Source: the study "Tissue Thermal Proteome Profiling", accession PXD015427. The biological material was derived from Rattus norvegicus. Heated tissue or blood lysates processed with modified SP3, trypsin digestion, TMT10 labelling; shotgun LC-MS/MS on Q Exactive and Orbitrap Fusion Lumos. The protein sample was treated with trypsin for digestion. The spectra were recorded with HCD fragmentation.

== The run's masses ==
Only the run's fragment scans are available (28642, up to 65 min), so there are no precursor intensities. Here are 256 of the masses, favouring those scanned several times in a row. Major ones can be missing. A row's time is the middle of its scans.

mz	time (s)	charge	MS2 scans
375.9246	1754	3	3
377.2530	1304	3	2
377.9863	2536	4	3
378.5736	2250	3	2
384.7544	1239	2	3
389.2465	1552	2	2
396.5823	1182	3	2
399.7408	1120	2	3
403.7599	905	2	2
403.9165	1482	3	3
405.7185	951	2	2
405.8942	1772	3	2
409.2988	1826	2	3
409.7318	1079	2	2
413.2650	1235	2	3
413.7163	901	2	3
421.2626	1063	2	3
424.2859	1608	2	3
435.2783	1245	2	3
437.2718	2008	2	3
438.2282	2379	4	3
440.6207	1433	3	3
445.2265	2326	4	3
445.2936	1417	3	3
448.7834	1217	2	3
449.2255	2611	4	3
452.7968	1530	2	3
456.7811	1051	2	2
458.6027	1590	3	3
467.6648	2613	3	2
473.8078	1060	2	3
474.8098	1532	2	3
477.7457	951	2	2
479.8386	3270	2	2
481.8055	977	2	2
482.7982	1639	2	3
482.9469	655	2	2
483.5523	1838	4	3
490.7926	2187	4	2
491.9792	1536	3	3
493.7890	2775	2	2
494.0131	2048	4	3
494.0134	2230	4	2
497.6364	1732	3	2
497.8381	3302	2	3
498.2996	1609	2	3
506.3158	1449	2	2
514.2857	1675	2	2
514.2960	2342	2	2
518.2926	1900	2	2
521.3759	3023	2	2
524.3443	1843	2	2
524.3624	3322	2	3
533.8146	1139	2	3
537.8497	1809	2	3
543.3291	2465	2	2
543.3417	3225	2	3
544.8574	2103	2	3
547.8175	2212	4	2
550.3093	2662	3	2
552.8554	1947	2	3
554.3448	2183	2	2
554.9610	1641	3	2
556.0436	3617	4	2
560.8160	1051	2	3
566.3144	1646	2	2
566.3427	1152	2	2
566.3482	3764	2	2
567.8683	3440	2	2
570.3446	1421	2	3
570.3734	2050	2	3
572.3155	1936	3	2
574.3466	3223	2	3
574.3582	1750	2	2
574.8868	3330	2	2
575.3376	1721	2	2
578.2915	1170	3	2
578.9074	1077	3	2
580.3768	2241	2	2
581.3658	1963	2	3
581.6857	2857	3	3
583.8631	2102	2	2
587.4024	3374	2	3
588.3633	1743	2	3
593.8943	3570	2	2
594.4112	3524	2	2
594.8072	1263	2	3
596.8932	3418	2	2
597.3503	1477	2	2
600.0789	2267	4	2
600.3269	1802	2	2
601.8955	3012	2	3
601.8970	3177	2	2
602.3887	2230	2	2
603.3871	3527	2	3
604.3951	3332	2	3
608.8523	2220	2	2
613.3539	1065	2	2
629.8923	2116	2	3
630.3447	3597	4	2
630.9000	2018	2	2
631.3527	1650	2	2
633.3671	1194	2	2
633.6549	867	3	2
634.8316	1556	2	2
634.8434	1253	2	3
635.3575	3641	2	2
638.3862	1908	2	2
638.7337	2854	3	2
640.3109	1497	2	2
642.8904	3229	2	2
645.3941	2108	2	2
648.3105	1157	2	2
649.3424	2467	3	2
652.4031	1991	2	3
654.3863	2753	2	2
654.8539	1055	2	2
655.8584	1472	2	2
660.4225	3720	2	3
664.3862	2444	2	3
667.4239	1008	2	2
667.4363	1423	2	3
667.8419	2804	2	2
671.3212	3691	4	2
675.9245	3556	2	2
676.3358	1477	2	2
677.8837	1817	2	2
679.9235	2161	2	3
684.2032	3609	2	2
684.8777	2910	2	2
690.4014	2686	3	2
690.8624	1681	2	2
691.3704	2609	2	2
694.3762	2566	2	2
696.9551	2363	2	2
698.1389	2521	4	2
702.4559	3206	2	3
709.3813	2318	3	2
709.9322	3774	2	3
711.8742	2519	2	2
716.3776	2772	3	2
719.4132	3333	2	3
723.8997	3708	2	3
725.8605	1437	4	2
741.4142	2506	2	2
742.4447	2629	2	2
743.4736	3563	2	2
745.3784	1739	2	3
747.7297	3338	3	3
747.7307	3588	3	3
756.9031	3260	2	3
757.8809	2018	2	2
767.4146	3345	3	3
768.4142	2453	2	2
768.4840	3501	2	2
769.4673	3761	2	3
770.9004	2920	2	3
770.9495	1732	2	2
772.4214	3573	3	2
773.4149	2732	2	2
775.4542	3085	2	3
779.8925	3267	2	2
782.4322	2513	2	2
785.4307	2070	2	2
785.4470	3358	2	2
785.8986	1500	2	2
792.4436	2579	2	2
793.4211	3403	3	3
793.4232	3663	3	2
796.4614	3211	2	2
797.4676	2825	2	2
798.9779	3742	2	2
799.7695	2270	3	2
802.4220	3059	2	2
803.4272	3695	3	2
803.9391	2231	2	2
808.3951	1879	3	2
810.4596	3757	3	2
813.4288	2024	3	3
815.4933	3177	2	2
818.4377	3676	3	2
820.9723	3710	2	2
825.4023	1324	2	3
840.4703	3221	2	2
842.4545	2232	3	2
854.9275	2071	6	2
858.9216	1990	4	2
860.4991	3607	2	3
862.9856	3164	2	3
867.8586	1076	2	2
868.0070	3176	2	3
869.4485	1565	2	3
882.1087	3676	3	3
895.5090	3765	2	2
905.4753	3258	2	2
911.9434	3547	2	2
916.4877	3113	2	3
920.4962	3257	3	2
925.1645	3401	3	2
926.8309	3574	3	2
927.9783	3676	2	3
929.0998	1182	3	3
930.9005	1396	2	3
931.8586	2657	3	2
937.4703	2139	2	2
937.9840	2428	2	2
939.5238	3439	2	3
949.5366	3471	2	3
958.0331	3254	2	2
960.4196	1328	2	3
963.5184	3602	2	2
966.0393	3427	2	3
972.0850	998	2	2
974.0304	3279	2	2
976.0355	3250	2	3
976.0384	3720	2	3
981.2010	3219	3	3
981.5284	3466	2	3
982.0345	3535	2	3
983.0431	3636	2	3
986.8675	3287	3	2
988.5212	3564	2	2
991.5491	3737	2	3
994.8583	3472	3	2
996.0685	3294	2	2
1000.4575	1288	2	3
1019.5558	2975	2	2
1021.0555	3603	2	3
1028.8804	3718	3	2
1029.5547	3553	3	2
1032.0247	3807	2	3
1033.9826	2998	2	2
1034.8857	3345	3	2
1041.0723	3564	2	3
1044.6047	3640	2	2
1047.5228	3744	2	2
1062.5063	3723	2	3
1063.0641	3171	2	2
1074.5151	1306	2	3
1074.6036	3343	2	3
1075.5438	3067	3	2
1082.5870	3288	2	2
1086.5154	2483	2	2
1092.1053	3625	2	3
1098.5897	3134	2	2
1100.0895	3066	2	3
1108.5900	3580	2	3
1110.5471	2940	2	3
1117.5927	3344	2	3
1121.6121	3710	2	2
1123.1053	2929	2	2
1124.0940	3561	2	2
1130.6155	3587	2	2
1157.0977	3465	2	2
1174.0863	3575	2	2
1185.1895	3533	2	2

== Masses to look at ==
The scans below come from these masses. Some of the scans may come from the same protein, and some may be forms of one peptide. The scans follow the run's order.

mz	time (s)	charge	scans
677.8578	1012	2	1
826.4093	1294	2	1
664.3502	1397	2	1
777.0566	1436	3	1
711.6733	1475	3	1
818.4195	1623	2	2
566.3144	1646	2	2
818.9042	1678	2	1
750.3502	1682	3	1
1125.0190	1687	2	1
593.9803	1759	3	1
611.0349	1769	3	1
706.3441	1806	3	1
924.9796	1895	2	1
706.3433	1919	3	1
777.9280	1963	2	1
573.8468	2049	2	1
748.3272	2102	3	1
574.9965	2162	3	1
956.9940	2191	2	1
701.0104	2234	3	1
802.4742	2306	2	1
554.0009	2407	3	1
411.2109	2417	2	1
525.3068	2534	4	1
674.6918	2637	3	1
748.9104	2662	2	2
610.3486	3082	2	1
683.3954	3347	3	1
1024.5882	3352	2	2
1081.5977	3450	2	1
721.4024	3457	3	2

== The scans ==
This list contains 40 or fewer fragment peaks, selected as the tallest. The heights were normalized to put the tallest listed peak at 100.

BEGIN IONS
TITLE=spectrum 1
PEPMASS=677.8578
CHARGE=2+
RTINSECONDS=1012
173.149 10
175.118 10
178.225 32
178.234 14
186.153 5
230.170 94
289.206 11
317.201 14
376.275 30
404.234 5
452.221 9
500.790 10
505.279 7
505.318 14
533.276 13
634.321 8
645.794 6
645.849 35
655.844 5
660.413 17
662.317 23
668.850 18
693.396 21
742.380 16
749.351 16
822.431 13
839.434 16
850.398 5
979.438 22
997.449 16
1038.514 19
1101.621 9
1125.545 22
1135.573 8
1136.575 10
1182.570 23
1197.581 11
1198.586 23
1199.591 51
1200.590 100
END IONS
Marked peaks:
y1 +K(+229.16): 376.275
y2 +E: 505.318
y4 +ST: 693.396
y5 +E: 822.431
y7 +SE: 1038.514
b1 +(+229.16)-S: 317.201
b2 +S: 404.234
b3 +E: 533.276
b4 +E: 662.317
b5 +S: 749.351
b6 +T: 850.398
b7 +E: 979.438
a1: 289.206
a3: 505.279
a4: 634.321
parent-H2O++: 668.850
intact tag: 230.170
First choice: (+229.16)-SSEESTEK(+229.16)
Confidence in the match: 99%
Also possible: -
Source protein: CDKN1A interacting zinc finger protein 1 (Ciz1, F1LV60)

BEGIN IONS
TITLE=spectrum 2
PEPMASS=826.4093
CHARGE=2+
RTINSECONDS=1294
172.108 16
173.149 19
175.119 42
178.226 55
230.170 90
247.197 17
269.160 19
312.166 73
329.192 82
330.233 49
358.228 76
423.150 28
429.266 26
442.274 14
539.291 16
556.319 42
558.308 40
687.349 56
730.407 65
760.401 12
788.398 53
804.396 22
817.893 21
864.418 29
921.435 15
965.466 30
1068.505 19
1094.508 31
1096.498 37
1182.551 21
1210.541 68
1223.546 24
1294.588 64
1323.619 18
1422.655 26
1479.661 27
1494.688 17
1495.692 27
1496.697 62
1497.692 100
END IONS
Marked peaks: none made
First choice: no peptide assigned

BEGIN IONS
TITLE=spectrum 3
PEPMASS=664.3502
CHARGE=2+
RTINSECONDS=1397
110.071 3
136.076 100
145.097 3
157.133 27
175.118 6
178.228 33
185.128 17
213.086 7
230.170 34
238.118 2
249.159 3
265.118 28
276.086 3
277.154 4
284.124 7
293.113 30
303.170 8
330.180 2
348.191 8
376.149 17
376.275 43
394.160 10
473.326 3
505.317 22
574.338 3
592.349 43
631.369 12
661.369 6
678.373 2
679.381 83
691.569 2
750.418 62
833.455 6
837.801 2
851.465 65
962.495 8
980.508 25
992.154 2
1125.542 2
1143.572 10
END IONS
Marked peaks:
y1 +K(+229.16): 376.275
y2 +E: 505.317
y3 +S: 592.349
y4 +S: 679.381
y5 +A: 750.418
y6 +T: 851.465
y7 +E: 980.508
y8 +Y: 1143.572
b2 +AL: 185.128
b3 +Y: 348.191
y3-H2O: 574.338
y4-H2O: 661.369
y6-H2O: 833.455
y7-H2O: 962.495
b3-H2O: 330.180
a2: 157.133
internal LY-CO: 249.159
internal YE-CO: 265.118
internal LY: 277.154
internal YE: 293.113
internal YET-H2O: 376.149
internal YET: 394.160
Imm-Y: 136.076
intact tag: 230.170
First choice: ALYETASSEK(+229.16)
Confidence in the match: 99%
Also possible: -
Source protein: Acrosomal vesicle protein 1 (Acrv1, A0A8I6A9C9)

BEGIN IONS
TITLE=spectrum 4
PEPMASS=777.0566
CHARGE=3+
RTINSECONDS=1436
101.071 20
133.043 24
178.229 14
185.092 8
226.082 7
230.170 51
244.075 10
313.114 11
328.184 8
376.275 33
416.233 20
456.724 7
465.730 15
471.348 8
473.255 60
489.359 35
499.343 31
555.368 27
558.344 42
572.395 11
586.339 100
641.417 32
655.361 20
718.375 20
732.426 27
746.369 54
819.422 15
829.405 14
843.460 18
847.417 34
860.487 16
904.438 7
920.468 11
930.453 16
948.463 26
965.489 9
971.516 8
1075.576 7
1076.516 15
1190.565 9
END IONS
Marked peaks:
y1 +K(+229.16): 376.275
y2 +L: 489.359
b2 +(+229.16)-GE: 416.233
b3 +G: 473.255
b4 +I: 586.339
b5 +C(+57.02): 746.369
b6 +T: 847.417
b7 +T: 948.463
b8 +Q: 1076.516
b9 +N: 1190.565
y2-H2O: 471.348
y3-CH4SO: 572.395
y4-CH4SO: 732.426
y5-CH4SO: 860.487
y7-CH4SO: 1075.576
b6-H2O: 829.405
b7-H2O: 930.453
a4: 558.344
a5: 718.375
a6: 819.422
a7: 920.468
Imm-Q: 101.071
Imm-C(cam): 133.043
intact tag: 230.170
First choice: (+229.16)-GEGIC(+57.02)TTQNSQQC(+57.02)M(+15.99)LK(+229.16)
Confidence in the match: 90%
Also possible: -
Source protein: Acrosomal vesicle protein 1 (Acrv1, A0A8I6A9C9)

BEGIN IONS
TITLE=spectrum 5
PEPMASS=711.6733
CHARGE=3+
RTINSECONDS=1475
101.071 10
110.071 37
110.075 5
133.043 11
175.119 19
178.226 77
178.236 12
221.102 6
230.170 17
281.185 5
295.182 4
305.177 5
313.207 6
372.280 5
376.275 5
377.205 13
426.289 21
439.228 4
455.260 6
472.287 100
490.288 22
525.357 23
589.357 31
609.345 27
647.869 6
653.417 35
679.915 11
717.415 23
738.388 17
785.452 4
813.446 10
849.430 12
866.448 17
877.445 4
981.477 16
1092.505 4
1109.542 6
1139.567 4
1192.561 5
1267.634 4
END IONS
Marked peaks:
y1 +R: 175.119
y4 +PSI: 472.287
y5 +H: 609.345
y5++: 305.177
y6 +E: 738.388
y7 +Q: 866.448
y8 +D: 981.477
y9 +Q: 1109.542
b1 +(+229.16)-M(+15.99): 377.205
b2 +L: 490.288
b3 +V: 589.357
b4 +Q: 717.415
b5 +C(+57.02): 877.445
y4-NH3: 455.260
y9-NH3: 1092.505
y10-CH4SO: 1192.561
b2-CH4SO: 426.289
b3-CH4SO: 525.357
b4-CH4SO: 653.417
b5-CH4SO: 813.446
Imm-Q: 101.071
Imm-H: 110.071
Imm-C(cam): 133.043
intact tag: 230.170
First choice: (+229.16)-M(+15.99)LVQC(+57.02)M(+15.99)QDQEHPSIR
Confidence in the match: 99%
Also possible: -
Source protein: Importin 5 (Ipo5, A0ABK0LAL4)

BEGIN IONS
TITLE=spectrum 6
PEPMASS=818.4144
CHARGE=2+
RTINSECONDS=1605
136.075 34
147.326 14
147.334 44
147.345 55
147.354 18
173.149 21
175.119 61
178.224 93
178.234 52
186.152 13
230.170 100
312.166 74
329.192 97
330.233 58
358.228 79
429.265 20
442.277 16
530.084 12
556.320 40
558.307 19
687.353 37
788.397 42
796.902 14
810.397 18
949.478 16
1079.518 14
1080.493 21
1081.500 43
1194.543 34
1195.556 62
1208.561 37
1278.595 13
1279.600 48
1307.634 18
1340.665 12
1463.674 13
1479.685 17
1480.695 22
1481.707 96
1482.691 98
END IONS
Marked peaks:
y1 +R: 175.119
y3 +PG: 329.192
y4 +I: 442.277
y5 +N: 556.320
y8 +TYE: 949.478
y11 +AEE: 1278.595
b1 +(+229.16)-Q: 358.228
b2 +A: 429.265
b3 +E: 558.307
b4 +E: 687.353
b5 +T: 788.397
b7 +YE: 1080.493
b8 +N: 1194.543
b9 +I: 1307.634
y3-NH3: 312.166
a1: 330.233
Imm-Y: 136.075
intact tag: 230.170
First choice: (+229.16)-QAEETYENIPGR
Confidence in the match: 99%
Also possible: -
Source protein: Importin 5 (Ipo5, A0ABK0LAL4)

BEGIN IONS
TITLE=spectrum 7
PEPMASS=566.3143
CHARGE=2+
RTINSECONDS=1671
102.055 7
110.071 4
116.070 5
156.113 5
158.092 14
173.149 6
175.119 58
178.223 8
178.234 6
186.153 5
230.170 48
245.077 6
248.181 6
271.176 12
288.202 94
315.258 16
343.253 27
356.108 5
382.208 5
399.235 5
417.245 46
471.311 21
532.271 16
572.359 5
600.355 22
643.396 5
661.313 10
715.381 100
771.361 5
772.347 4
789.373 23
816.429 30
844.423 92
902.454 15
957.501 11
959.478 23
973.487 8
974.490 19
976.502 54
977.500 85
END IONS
Marked peaks:
y1 +R: 175.119
y2 +I: 288.202
y3 +E: 417.245
y4 +D: 532.271
y5 +E: 661.313
y6 +Q: 789.373
b1 +(+229.16)-L: 343.253
b2 +Q: 471.311
b3 +E: 600.355
b4 +D: 715.381
b5 +E: 844.423
b6 +I: 957.501
y1-NH3: 158.092
y2-NH3: 271.176
y3-H2O: 399.235
y6-H2O: 771.361
y6-NH3: 772.347
a1: 315.258
a3: 572.359
a5: 816.429
internal ED: 245.077
Imm-E: 102.055
intact tag: 230.170
First choice: (+229.16)-LQEDEIR
Confidence in the match: 50%
Also possible: (+229.16)-LQEDELR - 50%
Source protein: ADP-ribosylation factor 5 (Arf5, P84083) (or a close relative)

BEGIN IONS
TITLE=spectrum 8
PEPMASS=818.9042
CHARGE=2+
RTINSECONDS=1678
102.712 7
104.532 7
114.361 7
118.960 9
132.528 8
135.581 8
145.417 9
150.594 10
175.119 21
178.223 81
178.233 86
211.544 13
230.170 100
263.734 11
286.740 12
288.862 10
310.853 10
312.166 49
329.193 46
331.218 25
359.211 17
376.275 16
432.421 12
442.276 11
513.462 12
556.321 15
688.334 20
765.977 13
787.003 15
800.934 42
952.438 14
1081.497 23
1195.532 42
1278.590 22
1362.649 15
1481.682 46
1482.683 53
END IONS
Against scan 6, the neutral mass is about 0.98 Da heavier. Recurring here: scan 6's y1, y3, y4, y5 and y11. Shifted by that mass: scan 6's b1 to 359.211, b4 to 688.334, b7 to 1081.497, b8 to 1195.532.
Marked peaks:
y1 +R: 175.119
y3 +PG: 329.193
y4 +I: 442.276
y5 +N: 556.321
y11: 1278.590
b1 +(+229.16)-Q(+0.98): 359.211
b4 +AEE: 688.334
b6 +TY: 952.438
b7 +E: 1081.497
b8 +N: 1195.532
y3-NH3: 312.166
a1: 331.218
intact tag: 230.170
First choice: (+229.16)-Q(+0.98)AEETYENIPGR
Confidence in the match: 99%
Also possible: -
Source protein: Importin 5 (Ipo5, A0ABK0LAL4)

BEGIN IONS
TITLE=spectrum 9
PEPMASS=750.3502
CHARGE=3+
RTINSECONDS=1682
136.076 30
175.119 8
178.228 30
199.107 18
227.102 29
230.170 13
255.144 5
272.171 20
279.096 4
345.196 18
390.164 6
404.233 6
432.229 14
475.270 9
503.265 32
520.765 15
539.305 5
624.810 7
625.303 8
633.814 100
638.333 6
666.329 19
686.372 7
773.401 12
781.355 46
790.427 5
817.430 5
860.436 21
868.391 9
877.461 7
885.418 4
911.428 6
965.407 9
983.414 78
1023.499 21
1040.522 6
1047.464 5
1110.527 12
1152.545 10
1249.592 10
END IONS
Marked peaks:
y1 +R: 175.119
y2 +P: 272.171
y6: 790.427
y7 +S: 877.461
y8 +Y: 1040.522
y8++: 520.765
y10++ +PE: 633.814
b1 +(+229.16)-D: 345.196
b2 +S: 432.229
b3 +A: 503.265
b4 +Y: 666.329
b5 +D: 781.355
b6 +S: 868.391
b7 +D: 983.414
y2-NH3: 255.144
y4-NH3: 539.305
y5-NH3: 686.372
y6-NH3: 773.401
y7-NH3: 860.436
y8-NH3: 1023.499
y9-NH3: 1152.545
y10-NH3: 1249.592
y10-H2O++: 624.810
y10-NH3++: 625.303
b7-H2O: 965.407
a2: 404.233
a3: 475.270
a4: 638.333
internal PE-CO: 199.107
internal PE: 227.102
internal YD: 279.096
internal PEY: 390.164
Imm-Y: 136.076
intact tag: 230.170
First choice: (+229.16)-DSAYDSDPEYSSFQRPR
Confidence in the match: 99%
Also possible: -
Source protein: Spermatogenesis-associated protein 6 (Spata6, Q99MU5)

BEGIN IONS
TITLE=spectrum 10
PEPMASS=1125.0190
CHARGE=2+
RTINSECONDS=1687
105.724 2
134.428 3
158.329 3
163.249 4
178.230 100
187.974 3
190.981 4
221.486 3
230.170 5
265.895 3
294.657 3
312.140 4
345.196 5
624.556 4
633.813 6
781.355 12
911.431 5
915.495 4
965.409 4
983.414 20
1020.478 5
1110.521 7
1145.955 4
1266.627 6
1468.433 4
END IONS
Same neutral mass as scan 9, in a different charge state and at about the same time. The peaks in common include scan 9's b1, b5, b7 and y10++.
Marked peaks:
y10: 1266.627
y10++: 633.813
b1 +(+229.16)-D: 345.196
b5: 781.355
b7 +SD: 983.414
b7-H2O: 965.409
intact tag: 230.170
First choice: (+229.16)-DSAYDSDPEYSSFQRPR
Confidence in the match: 60%
Also possible: -
Source protein: Spermatogenesis-associated protein 6 (Spata6, Q99MU5), if the peptide is right

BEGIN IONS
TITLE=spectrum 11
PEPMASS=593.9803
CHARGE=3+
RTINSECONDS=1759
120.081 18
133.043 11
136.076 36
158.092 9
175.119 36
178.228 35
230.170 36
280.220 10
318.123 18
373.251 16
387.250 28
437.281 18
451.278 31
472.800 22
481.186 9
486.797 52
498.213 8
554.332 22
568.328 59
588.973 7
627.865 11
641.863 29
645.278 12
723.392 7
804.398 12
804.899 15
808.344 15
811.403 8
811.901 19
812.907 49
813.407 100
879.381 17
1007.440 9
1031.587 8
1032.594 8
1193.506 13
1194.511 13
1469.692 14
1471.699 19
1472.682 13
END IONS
Marked peaks:
y1 +R: 175.119
y3 +YC(+57.02): 498.213
y4 +F: 645.278
y5 +Y: 808.344
y6 +A: 879.381
y7 +Q: 1007.440
y9 +GE: 1193.506
b3++ +(+229.16)-K(+229.16)GE: 387.250
b4++ +Q: 451.278
b5++ +A: 486.797
b6++ +Y: 568.328
b7++ +F: 641.863
b8++ +Y: 723.392
y1-NH3: 158.092
y2-NH3: 318.123
y3-NH3: 481.186
Imm-F: 120.081
Imm-C(cam): 133.043
Imm-Y: 136.076
intact tag: 230.170
y9 isotope: 1194.511
First choice: (+229.16)-K(+229.16)GEQAYFYC(+57.02)R
Confidence in the match: 99%
Also possible: -
Source protein: DEFB24 (Defb24, Q32ZG8)

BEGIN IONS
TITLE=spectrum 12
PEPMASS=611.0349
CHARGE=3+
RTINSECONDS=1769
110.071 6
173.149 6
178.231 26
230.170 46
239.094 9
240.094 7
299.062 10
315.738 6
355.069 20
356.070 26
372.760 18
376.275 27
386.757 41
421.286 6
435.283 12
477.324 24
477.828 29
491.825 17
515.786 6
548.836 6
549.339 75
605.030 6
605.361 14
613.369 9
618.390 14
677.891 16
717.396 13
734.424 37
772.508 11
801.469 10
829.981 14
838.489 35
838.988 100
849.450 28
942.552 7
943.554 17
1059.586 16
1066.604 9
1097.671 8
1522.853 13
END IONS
Marked peaks:
y1 +K(+229.16): 376.275
y2 +T: 477.324
y4 +QE: 734.424
y5 +D: 849.450
y7 +PL: 1059.586
b3 +(+229.16)-AK(+229.16)N: 772.508
b3++: 386.757
b4++ +P: 435.283
b5++ +L: 491.825
b6 +D: 1097.671
b6++: 549.339
b7++ +Q: 613.369
b8++ +E: 677.891
y4-NH3: 717.396
parent-H2O+++: 605.030
parent-NH3+++: 605.361
intact tag: 230.170
First choice: (+229.16)-AK(+229.16)NPLDQETK(+229.16)
Confidence in the match: 99%
Also possible: -
Source protein: Intraflagellar transport protein 140 homolog (Ift140, F1LY69)

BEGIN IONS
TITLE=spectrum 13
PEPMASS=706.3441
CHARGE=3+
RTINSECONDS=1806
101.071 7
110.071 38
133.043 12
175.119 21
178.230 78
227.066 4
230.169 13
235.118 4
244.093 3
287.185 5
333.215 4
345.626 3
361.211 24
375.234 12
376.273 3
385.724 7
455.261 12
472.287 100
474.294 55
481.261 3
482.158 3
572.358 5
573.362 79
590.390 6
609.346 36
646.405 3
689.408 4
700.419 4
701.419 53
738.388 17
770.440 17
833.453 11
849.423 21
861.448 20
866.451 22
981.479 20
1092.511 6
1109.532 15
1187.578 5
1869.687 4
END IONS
Against scan 5, this peptide measures about 15.99 Da lighter. The peaks in common include scan 5's y1, y4, y5, y6, y7, y8 and y9. Shifted by that mass: that scan's b1 to 361.211, b2 to 474.294, b3 to 573.362, b4 to 701.419, b5 to 861.448.
Marked peaks:
y1 +R: 175.119
y3 +SI: 375.234
y4 +P: 472.287
y5 +H: 609.346
y6 +E: 738.388
y7 +Q: 866.451
y8 +D: 981.479
y9 +Q: 1109.532
b1 +(+229.16)-M: 361.211
b2 +L: 474.294
b3 +V: 573.362
b4 +Q: 701.419
b5 +C(+57.02): 861.448
y4-NH3: 455.261
y7-NH3: 849.423
y9-NH3: 1092.511
b8-CH4SO: 1187.578
a1: 333.215
a5: 833.453
internal HP: 235.118
internal QD: 244.093
Imm-Q: 101.071
Imm-H: 110.071
Imm-C(cam): 133.043
intact tag: 230.169
First choice: (+229.16)-MLVQC(+57.02)M(+15.99)QDQEHPSIR
Confidence in the match: 99%
Also possible: -
Source protein: Importin 5 (Ipo5, A0ABK0LAL4)

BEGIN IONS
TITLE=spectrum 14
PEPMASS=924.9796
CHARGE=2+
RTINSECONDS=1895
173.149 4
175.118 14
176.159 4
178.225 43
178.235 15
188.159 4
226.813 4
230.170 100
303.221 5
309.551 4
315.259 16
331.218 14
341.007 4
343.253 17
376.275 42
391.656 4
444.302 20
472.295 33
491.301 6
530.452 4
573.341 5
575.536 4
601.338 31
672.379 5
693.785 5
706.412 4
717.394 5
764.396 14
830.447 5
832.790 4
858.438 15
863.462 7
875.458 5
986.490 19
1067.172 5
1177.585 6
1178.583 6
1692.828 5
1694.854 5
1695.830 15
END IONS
Marked peaks:
y1 +K(+229.16): 376.275
y2 +D: 491.301
y5 +SGE: 764.396
y6 +V: 863.462
y9 +GEQ: 1177.585
b1 +(+229.16)-L: 343.253
b2 +E: 472.295
b3 +E: 601.338
b4 +A: 672.379
b6 +GE: 858.438
b7 +Q: 986.490
a1: 315.259
a2: 444.302
a3: 573.341
a6: 830.447
intact tag: 230.170
y9 isotope: 1178.583
First choice: (+229.16)-LEEAGEQVSGEDK(+229.16)
Confidence in the match: 99%
Also possible: -
Source protein: Acrosomal vesicle protein 1 (Acrv1, A0A8I6A9C9)

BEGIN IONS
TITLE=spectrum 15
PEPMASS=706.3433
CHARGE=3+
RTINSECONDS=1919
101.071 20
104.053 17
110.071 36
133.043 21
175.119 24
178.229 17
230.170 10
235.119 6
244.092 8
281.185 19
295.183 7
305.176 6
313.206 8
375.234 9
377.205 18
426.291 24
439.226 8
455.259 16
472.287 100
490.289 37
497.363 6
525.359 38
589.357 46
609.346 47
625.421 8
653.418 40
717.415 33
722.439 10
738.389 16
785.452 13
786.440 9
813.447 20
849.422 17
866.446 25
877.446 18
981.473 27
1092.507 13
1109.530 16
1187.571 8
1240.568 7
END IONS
Same precursor as scan 13, but 2 min later. A modification may sit on another residue here, which would move the fragments between the two sites. Shared peaks include that scan's y1, y3, y4, y5, y6, y7, y8 and y9.
Marked peaks:
y1 +R: 175.119
y3 +SI: 375.234
y4 +P: 472.287
y5 +H: 609.346
y5++: 305.176
y6 +E: 738.389
y7 +Q: 866.446
y8 +D: 981.473
y9 +Q: 1109.530
y10 +M: 1240.568
b1 +(+229.16)-M(+15.99): 377.205
b2 +L: 490.289
b3 +V: 589.357
b4 +Q: 717.415
b5 +C(+57.02): 877.446
y4-NH3: 455.259
y7-NH3: 849.422
y9-NH3: 1092.507
b2-CH4SO: 426.291
b3-CH4SO: 525.359
b4-CH4SO: 653.418
b5-CH4SO: 813.447
b8-CH4SO: 1187.571
internal HP: 235.119
internal QD: 244.092
Imm-Q: 101.071
Imm-M: 104.053
Imm-H: 110.071
Imm-C(cam): 133.043
intact tag: 230.170
First choice: (+229.16)-M(+15.99)LVQC(+57.02)MQDQEHPSIR
Confidence in the match: 99%
Also possible: -
Source protein: Importin 5 (Ipo5, A0ABK0LAL4)

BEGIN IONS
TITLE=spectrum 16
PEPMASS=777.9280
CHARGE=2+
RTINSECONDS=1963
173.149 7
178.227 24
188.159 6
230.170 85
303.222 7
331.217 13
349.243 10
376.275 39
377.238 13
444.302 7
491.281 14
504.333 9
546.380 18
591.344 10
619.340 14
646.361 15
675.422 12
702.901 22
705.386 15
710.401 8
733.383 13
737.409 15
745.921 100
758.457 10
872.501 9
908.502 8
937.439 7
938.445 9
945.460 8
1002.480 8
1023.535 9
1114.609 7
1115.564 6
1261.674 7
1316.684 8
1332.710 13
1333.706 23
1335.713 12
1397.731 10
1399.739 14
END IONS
Marked peaks:
y1 +K(+229.16): 376.275
y3 +GL: 546.380
y4 +E: 675.422
b1 +(+229.16)-F: 377.238
b2 +N: 491.281
b3 +Q: 619.340
b4 +N: 733.383
y5-CH4SO: 758.457
y6-CH4SO: 872.501
y8-CH4SO: 1114.609
b6-CH4SO: 945.460
b7-CH4SO: 1002.480
b8-CH4SO: 1115.564
a1: 349.243
a3: 591.344
a4: 705.386
parent-CH4SO++: 745.921
intact tag: 230.170
First choice: (+229.16)-FNQNM(+15.99)EGLK(+229.16)
Confidence in the match: 90%
Also possible: -
Source protein: Apolipoprotein A-IV (Apoa4, P02651)

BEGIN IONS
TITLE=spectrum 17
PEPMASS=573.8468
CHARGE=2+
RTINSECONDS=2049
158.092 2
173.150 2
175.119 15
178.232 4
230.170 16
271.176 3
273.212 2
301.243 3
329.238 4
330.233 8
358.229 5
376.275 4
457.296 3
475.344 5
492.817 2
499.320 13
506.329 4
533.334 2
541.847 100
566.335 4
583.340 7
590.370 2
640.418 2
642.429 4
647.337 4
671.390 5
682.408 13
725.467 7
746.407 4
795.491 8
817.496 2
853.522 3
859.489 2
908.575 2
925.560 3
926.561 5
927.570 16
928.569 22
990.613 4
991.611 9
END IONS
Marked peaks:
y1 +R: 175.119
y6: 642.429
b1 +(+229.16)-Q: 358.229
b4 +M(+15.99)AA: 647.337
b5 +V: 746.407
b6 +L: 859.489
y1-NH3: 158.092
y2-NH3: 271.176
y7-CH4SO: 725.467
b4-CH4SO: 583.340
b5-CH4SO: 682.408
b6-CH4SO: 795.491
b7-CH4SO: 908.575
a1: 330.233
parent-CH4SO++: 541.847
intact tag: 230.170
First choice: (+229.16)-QM(+15.99)AAVLLR
Confidence in the match: 90%
Also possible: -
Source protein: Importin 5 (Ipo5, A0ABK0LAL4)

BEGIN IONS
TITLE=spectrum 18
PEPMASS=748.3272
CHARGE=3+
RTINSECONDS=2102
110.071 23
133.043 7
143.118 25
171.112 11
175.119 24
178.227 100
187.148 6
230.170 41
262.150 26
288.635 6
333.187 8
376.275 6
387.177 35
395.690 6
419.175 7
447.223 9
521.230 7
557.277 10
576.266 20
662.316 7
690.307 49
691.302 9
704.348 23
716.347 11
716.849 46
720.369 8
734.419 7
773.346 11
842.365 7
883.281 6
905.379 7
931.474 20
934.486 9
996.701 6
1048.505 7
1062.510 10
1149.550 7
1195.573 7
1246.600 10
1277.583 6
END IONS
Marked peaks:
y1 +R: 175.119
y3 +GT: 333.187
y5 +SH: 557.277
y6 +F: 704.348
y8 +NL: 931.474
y9 +M: 1062.510
y10 +S: 1149.550
y11 +P: 1246.600
b2 +(+229.16)-GC(+57.02): 447.223
b3 +E: 576.266
b4 +N: 690.307
b5-CH4SO: 773.346
a4: 662.316
Imm-H: 110.071
Imm-C(cam): 133.043
intact tag: 230.170
First choice: (+229.16)-GC(+57.02)ENM(+15.99)C(+57.02)PSMNLFSHGTR
Confidence in the match: 99%
Also possible: -
Source protein: Acrosomal vesicle protein 1 (Acrv1, A0A8I6A9C9)

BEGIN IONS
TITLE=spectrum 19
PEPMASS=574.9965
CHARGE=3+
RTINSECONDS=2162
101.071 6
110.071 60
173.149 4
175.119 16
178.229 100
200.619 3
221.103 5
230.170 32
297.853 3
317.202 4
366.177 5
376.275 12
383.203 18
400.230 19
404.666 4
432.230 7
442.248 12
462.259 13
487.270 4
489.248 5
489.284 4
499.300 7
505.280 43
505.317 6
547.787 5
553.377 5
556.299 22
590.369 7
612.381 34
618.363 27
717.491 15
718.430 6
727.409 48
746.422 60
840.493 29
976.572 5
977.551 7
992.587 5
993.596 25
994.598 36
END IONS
Marked peaks:
y1 +R: 175.119
y3 +PQ: 400.230
y3++: 200.619
y4 +V: 499.300
y5 +I: 612.381
y6 +D: 727.409
y7 +I: 840.493
y8 +H: 977.551
y8++: 489.284
b1 +(+229.16)-S: 317.202
b3 +TS: 505.280
b4 +I: 618.363
b5 +Q: 746.422
b6++ +H: 442.248
b8++ +ID: 556.299
y3-NH3: 383.203
b3-H2O: 487.270
b8-NH3++: 547.787
a4: 590.369
a5: 718.430
internal HID: 366.177
Imm-Q: 101.071
Imm-H: 110.071
intact tag: 230.170
First choice: (+229.16)-STSIQHIDIVPQR
Confidence in the match: 99%
Also possible: -
Source protein: Synemin (Synm, G3V9G5)

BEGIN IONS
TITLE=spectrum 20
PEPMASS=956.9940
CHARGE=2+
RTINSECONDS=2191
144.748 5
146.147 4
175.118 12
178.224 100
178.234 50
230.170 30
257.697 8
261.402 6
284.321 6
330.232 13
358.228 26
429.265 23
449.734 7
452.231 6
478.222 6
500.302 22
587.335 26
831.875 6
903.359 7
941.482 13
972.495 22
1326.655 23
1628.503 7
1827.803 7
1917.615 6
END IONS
Marked peaks:
y1 +R: 175.118
y8: 972.495
y11 +PQE: 1326.655
b1 +(+229.16)-Q: 358.228
b2 +A: 429.265
b3 +A: 500.302
b4 +S: 587.335
b7 +PQE: 941.482
a1: 330.232
intact tag: 230.170
First choice: (+229.16)-QAASPQEPSELEELR
Confidence in the match: 90%
Also possible: -
Source protein: Nuclear mitotic apparatus protein 1 (Numa1, F1LW91)

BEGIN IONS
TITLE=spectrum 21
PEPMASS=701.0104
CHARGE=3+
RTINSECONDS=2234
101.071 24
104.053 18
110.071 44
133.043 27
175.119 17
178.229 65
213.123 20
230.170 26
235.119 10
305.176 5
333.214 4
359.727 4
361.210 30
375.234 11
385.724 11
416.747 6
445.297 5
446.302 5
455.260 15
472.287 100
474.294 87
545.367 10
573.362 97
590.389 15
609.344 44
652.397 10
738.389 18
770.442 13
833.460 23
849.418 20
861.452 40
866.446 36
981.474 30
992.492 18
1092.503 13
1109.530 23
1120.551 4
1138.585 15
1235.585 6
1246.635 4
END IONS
Compared with scan 15, the neutral mass is about 16.00 Da lighter. Recurring here: that scan's y3, y4, y5, y5++, y6, y7, y8 and y9. Moved by the same mass: scan 15's b1 to 361.210, b2 to 474.294, b3 to 573.362, b5 to 861.452.
Marked peaks:
y1 +R: 175.119
y3 +SI: 375.234
y4 +P: 472.287
y5 +H: 609.344
y5++: 305.176
y6 +E: 738.389
y7 +Q: 866.446
y8 +D: 981.474
y9 +Q: 1109.530
b1 +(+229.16)-M: 361.210
b2 +L: 474.294
b3 +V: 573.362
b5 +QC(+57.02): 861.452
b6 +M: 992.492
b7 +Q: 1120.551
b8 +D: 1235.585
y4-NH3: 455.260
y7-NH3: 849.418
y9-NH3: 1092.503
a1: 333.214
a2: 446.302
a3: 545.367
a5: 833.460
internal HP: 235.119
Imm-Q: 101.071
Imm-M: 104.053
Imm-H: 110.071
Imm-C(cam): 133.043
intact tag: 230.170
First choice: (+229.16)-MLVQC(+57.02)MQDQEHPSIR
Confidence in the match: 99%
Also possible: -
Source protein: Importin 5 (Ipo5, A0ABK0LAL4)

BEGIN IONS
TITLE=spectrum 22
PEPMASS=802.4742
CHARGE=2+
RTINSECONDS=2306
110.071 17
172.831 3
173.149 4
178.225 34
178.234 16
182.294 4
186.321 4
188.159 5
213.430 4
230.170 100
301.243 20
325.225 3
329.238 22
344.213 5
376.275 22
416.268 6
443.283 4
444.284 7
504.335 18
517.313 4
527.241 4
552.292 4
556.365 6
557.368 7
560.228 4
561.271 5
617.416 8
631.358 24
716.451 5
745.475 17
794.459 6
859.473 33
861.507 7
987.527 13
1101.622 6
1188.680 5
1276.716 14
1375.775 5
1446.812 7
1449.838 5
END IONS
Marked peaks:
y1 +K(+229.16): 376.275
y2 +Q: 504.335
y3 +L: 617.416
y4 +Q: 745.475
y8: 1188.680
b1 +(+229.16)-V: 329.238
b2 +S: 416.268
b3 +T: 517.313
b4 +N: 631.358
b6 +ID: 859.473
b7 +Q: 987.527
a1: 301.243
intact tag: 230.170
First choice: (+229.16)-VSTNIDQLQK(+229.16)
Confidence in the match: 99%
Also possible: -
Source protein: Apolipoprotein A-IV (Apoa4, P02651)

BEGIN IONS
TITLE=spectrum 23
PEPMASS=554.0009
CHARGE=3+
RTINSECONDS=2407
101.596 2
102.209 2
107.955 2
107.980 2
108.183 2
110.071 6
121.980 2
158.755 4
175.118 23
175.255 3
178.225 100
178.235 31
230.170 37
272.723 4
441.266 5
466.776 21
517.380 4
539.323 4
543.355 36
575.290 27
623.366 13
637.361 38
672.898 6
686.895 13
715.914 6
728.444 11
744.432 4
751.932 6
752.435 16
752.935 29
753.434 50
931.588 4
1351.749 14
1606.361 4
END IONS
Marked peaks:
y1 +R: 175.118
y6: 728.444
y7++ +K(+229.16): 543.355
b3 +(+229.16)-ETD: 575.290
b4++ +K(+229.16): 466.776
b7++ +PPF: 637.361
b8++ +V: 686.895
intact tag: 230.170
First choice: (+229.16)-ETDK(+229.16)PPFVIR
Confidence in the match: 95%
Also possible: -
Source protein: Spermatogenesis-associated protein 6 (Spata6, Q99MU5)

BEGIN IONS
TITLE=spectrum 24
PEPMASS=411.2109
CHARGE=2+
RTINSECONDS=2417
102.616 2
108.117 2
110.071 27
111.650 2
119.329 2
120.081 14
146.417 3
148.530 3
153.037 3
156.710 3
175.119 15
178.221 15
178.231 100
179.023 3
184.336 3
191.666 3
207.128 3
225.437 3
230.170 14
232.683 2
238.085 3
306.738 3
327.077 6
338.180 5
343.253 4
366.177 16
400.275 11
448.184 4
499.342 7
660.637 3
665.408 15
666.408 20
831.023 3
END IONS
Marked peaks: none made
First choice: no peptide assigned

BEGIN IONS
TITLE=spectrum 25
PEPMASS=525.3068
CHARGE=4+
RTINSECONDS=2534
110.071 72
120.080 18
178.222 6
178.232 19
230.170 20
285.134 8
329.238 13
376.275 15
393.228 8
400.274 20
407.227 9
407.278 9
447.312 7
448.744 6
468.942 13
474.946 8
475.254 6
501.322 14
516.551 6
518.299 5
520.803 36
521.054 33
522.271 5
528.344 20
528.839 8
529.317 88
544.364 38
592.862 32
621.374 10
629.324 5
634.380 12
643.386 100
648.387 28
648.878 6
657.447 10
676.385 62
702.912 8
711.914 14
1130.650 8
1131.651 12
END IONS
Marked peaks:
y1 +K(+229.16): 376.275
y2 +A: 447.312
y3 +P: 544.364
y4 +L: 657.447
y5++ +R: 407.278
y7++ +LE: 528.344
y8++ +E: 592.862
y9++ +T: 643.386
y10++ +H: 711.914
y10+++: 474.946
y11++++ +F: 393.228
b1 +(+229.16)-V: 329.238
b2 +A: 400.274
b3 +E: 529.317
b4 +F: 676.385
b5++ +H: 407.227
b7++ +TE: 522.271
y9-H2O++: 634.380
y10-H2O++: 702.912
b6-H2O++: 448.744
a3: 501.322
a4: 648.387
parent-H2O++++: 520.803
parent-NH3++++: 521.054
internal FH: 285.134
Imm-H: 110.071
Imm-F: 120.080
intact tag: 230.170
First choice: (+229.16)-VAEFHTELERLPAK(+229.16)
Confidence in the match: 99%
Also possible: -
Source protein: 26S proteasome non-ATPase regulatory subunit 8 (Psmd8, F1LMQ3)

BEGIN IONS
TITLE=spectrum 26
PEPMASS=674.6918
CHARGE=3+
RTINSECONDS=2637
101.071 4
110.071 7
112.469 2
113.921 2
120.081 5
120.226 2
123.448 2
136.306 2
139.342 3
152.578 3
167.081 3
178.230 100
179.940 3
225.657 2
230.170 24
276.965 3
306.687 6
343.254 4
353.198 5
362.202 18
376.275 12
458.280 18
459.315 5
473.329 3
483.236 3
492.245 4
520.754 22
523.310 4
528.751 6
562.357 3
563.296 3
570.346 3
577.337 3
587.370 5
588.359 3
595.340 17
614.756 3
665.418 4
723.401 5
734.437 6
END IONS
Marked peaks:
y1 +K(+229.16): 376.275
y2 +M(+15.99): 523.310
b1 +(+229.16)-L: 343.254
b2 +N(+0.98): 458.280
b3 +H: 595.340
b4 +Q: 723.401
b4++: 362.202
b6++ +ME: 492.245
b7++ +G: 520.754
y2-CH4SO: 459.315
y3-CH4SO: 587.370
y4-CH4SO: 734.437
b4-H2O++: 353.198
b6-H2O++: 483.236
Imm-Q: 101.071
Imm-H: 110.071
Imm-F: 120.081
intact tag: 230.170
First choice: (+229.16)-LN(+0.98)HQMEGLAFQM(+15.99)K(+229.16)
Confidence in the match: 99%
Also possible: -
Source protein: Apolipoprotein A-IV (Apoa4, P02651)

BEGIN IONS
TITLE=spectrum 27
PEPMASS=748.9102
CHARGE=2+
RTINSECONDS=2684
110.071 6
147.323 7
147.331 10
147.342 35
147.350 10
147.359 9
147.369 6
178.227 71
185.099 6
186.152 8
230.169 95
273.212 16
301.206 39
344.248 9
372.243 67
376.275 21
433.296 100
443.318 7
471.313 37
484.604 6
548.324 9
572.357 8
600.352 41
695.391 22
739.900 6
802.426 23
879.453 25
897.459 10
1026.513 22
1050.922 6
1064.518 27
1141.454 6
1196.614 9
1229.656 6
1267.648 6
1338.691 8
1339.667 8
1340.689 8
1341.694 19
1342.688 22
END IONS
Marked peaks:
y1 +K(+229.16): 376.275
y2 +G: 433.296
y3 +D: 548.324
y4 +F: 695.391
y5 +W(+15.99): 897.459
y6 +E: 1026.513
y8 +AV: 1196.614
b1 +(+229.16)-A: 301.206
b2 +A: 372.243
b3 +V: 471.313
b4 +E: 600.352
b5 +W(+15.99): 802.426
b7 +FD: 1064.518
y5-H2O: 879.453
a1: 273.212
a2: 344.248
a3: 443.318
a4: 572.357
parent-H2O++: 739.900
intact tag: 230.169
First choice: (+229.16)-AAVEW(+15.99)FDGK(+229.16)
Confidence in the match: 90%
Also possible: -
Source protein: EWS RNA-binding protein 1 (Ewsr1, A0A140UHY3)

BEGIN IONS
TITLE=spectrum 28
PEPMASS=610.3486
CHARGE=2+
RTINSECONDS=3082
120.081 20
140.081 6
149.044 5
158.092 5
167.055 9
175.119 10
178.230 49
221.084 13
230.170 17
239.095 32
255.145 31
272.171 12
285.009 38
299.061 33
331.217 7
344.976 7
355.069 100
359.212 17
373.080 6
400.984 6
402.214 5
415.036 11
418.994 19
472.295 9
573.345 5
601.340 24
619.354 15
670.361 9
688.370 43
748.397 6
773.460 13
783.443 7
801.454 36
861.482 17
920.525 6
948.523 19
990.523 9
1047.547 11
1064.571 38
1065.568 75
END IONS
Marked peaks:
y1 +R: 175.119
y2 +P: 272.171
y5 +SLF: 619.354
y6 +E: 748.397
y7 +L: 861.482
b1 +(+229.16)-E: 359.212
b2 +L: 472.295
b3 +E: 601.340
b4 +S: 688.370
b5 +L: 801.454
b6 +F: 948.523
y1-NH3: 158.092
y2-NH3: 255.145
y3-NH3: 402.214
b4-H2O: 670.361
b5-H2O: 783.443
a1: 331.217
a3: 573.345
a5: 773.460
a6: 920.525
Imm-F: 120.081
intact tag: 230.170
First choice: (+229.16)-ELESLFPR
Confidence in the match: 99%
Also possible: -
Source protein: Tubulin-specific chaperone D (Tbcd, A0A8I5ZJB6)

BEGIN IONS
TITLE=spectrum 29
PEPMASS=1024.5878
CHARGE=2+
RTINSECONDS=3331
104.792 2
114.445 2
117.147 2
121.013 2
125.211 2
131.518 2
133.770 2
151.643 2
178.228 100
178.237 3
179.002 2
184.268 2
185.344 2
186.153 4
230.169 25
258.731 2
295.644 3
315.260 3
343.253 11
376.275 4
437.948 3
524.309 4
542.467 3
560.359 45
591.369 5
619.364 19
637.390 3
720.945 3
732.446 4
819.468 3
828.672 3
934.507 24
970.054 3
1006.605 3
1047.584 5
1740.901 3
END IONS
Marked peaks:
y1 +K(+229.16): 376.275
y3 +PS: 560.359
b1 +(+229.16)-L: 343.253
b3 +FE: 619.364
b4 +I: 732.446
b6 +SD: 934.507
b7 +I: 1047.584
a1: 315.260
a3: 591.369
intact tag: 230.169
First choice: (+229.16)-LFEISDIVVQDPSK(+229.16)
Confidence in the match: 99%
Also possible: -
Source protein: Phenylalanine--tRNA ligase beta subunit (Farsb, Q68FT7)

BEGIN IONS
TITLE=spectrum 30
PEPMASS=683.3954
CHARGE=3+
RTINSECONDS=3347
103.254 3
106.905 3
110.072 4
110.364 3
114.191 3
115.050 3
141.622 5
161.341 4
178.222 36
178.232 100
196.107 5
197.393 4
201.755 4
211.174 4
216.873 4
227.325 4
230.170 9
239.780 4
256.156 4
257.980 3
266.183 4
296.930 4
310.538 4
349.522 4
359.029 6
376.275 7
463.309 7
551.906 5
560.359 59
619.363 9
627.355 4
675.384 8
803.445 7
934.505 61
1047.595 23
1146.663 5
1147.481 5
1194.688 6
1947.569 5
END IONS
Same neutral mass as scan 29, in a different charge state and at about the same time. The peaks in common include that scan's b3, b6, b7, y1 and y3.
Marked peaks:
y1 +K(+229.16): 376.275
y2 +S: 463.309
y3 +P: 560.359
y4 +D: 675.384
y5 +Q: 803.445
b3 +(+229.16)-LFE: 619.363
b6 +ISD: 934.505
b7 +I: 1047.595
b8 +V: 1146.663
intact tag: 230.170
First choice: (+229.16)-LFEISDIVVQDPSK(+229.16)
Confidence in the match: 99%
Also possible: -
Source protein: Phenylalanine--tRNA ligase beta subunit (Farsb, Q68FT7)

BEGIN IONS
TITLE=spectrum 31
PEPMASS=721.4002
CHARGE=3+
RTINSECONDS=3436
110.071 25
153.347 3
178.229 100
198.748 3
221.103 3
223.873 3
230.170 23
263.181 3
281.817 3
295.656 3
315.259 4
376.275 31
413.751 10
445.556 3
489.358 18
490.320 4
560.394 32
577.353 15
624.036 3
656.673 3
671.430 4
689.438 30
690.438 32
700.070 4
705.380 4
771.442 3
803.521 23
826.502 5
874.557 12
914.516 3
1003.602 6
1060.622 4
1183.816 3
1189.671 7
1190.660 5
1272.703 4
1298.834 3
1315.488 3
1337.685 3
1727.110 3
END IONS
Marked peaks:
y1 +K(+229.16): 376.275
y2 +I: 489.358
y3 +A: 560.394
y4 +E: 689.438
y5 +H: 826.502
y5++: 413.751
b2 +(+229.16)-IF: 490.320
b3 +S: 577.353
b4 +I: 690.438
b5 +I: 803.521
b6 +A: 874.557
b7 +E: 1003.602
b8 +G: 1060.622
b9 +E: 1189.671
y4-H2O: 671.430
b10-CH4SO: 1272.703
a1: 315.259
parent-CH4SO+++: 700.070
Imm-H: 110.071
intact tag: 230.170
First choice: (+229.16)-IFSIIAEGEM(+15.99)HEAIK(+229.16)
Confidence in the match: 99%
Also possible: -
Source protein: Importin 5 (Ipo5, A0ABK0LAL4)

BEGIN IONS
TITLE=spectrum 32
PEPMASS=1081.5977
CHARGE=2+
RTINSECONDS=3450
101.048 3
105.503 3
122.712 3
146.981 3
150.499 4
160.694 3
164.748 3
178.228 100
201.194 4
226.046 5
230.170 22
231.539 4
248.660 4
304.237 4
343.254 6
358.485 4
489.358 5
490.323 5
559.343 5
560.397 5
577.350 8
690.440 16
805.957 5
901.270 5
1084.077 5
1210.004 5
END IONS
Same neutral mass as scan 31, at another charge and at about the same time. Shared peaks include scan 31's b2, b3, b4, y2 and y3.
Marked peaks:
y2 +IK(+229.16): 489.358
y3 +A: 560.397
b1 +(+229.16)-I: 343.254
b2 +F: 490.323
b3 +S: 577.350
b4 +I: 690.440
b3-H2O: 559.343
intact tag: 230.170
First choice: (+229.16)-IFSIIAEGEM(+15.99)HEAIK(+229.16)
Confidence in the match: 90%
Also possible: -
Source protein: Importin 5 (Ipo5, A0ABK0LAL4)

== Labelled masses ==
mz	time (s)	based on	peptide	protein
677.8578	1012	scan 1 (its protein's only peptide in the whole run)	(+229.16)-SSEESTEK(+229.16)	Ciz1 (rests on one peptide)
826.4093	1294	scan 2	not assigned	-
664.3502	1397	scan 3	ALYETASSEK(+229.16)	Acrv1
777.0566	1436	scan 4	(+229.16)-GEGIC(+57.02)TTQNSQQC(+57.02)M(+15.99)LK(+229.16)	Acrv1
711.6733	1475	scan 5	(+229.16)-M(+15.99)LVQC(+57.02)M(+15.99)QDQEHPSIR	Ipo5
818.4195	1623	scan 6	(+229.16)-QAEETYENIPGR	Ipo5
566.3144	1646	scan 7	(+229.16)-LQEDEIR (I or L uncertain)	Arf5 (or a close relative)
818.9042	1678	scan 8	(+229.16)-Q(+0.98)AEETYENIPGR	Ipo5
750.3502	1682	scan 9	(+229.16)-DSAYDSDPEYSSFQRPR	Spata6
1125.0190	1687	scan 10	(+229.16)-DSAYDSDPEYSSFQRPR (uncertain)	Spata6, if the peptide is right
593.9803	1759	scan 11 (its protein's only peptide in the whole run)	(+229.16)-K(+229.16)GEQAYFYC(+57.02)R	Defb24 (rests on one peptide)
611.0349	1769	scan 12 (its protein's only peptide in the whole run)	(+229.16)-AK(+229.16)NPLDQETK(+229.16)	Ift140 (rests on one peptide)
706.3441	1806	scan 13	(+229.16)-MLVQC(+57.02)M(+15.99)QDQEHPSIR	Ipo5
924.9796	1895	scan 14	(+229.16)-LEEAGEQVSGEDK(+229.16)	Acrv1
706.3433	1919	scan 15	(+229.16)-M(+15.99)LVQC(+57.02)MQDQEHPSIR	Ipo5
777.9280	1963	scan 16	(+229.16)-FNQNM(+15.99)EGLK(+229.16)	Apoa4
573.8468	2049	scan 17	(+229.16)-QM(+15.99)AAVLLR	Ipo5
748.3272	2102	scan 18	(+229.16)-GC(+57.02)ENM(+15.99)C(+57.02)PSMNLFSHGTR	Acrv1
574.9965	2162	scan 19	(+229.16)-STSIQHIDIVPQR	Synm
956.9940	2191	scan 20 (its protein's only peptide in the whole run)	(+229.16)-QAASPQEPSELEELR	Numa1 (rests on one peptide)
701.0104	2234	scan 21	(+229.16)-MLVQC(+57.02)MQDQEHPSIR	Ipo5
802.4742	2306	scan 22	(+229.16)-VSTNIDQLQK(+229.16)	Apoa4
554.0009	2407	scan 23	(+229.16)-ETDK(+229.16)PPFVIR	Spata6
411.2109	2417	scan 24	not assigned	-
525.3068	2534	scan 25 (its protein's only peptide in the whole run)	(+229.16)-VAEFHTELERLPAK(+229.16)	Psmd8 (rests on one peptide)
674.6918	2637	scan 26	(+229.16)-LN(+0.98)HQMEGLAFQM(+15.99)K(+229.16)	Apoa4
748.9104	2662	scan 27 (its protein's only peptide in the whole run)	(+229.16)-AAVEW(+15.99)FDGK(+229.16)	Ewsr1 (rests on one peptide)
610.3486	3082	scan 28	(+229.16)-ELESLFPR	Tbcd
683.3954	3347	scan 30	(+229.16)-LFEISDIVVQDPSK(+229.16)	Farsb
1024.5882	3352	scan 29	(+229.16)-LFEISDIVVQDPSK(+229.16)	Farsb
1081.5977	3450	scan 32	(+229.16)-IFSIIAEGEM(+15.99)HEAIK(+229.16)	Ipo5
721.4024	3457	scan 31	(+229.16)-IFSIIAEGEM(+15.99)HEAIK(+229.16)	Ipo5

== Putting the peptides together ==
- Scans 3, 4, 14 and 18: 4 peptides of Acrosomal vesicle protein 1 (Acrv1, A0A8I6A9C9). These scans cover residues 64-73, 171-183, 218-233 and 247-263 of its 278 residues.
- Scans 5, 6, 8, 13, 15, 17, 21, 31 and 32: 4 peptides of Importin 5 (Ipo5, A0ABK0LAL4). These scans cover residues 173-184, 205-212, 321-335 and 1183-1197 of its 1242 residues.
- Scans 9 and 23: 2 peptides of Spermatogenesis-associated protein 6 (Spata6, Q99MU5). These scans cover residues 250-259 and 419-435 of its 488 residues. Scan 10 may belong here too.
- Scans 16, 22 and 26: 3 peptides of Apolipoprotein A-IV (Apoa4, P02651). These scans cover residues 190-198, 234-246 and 256-265 of its 391 residues.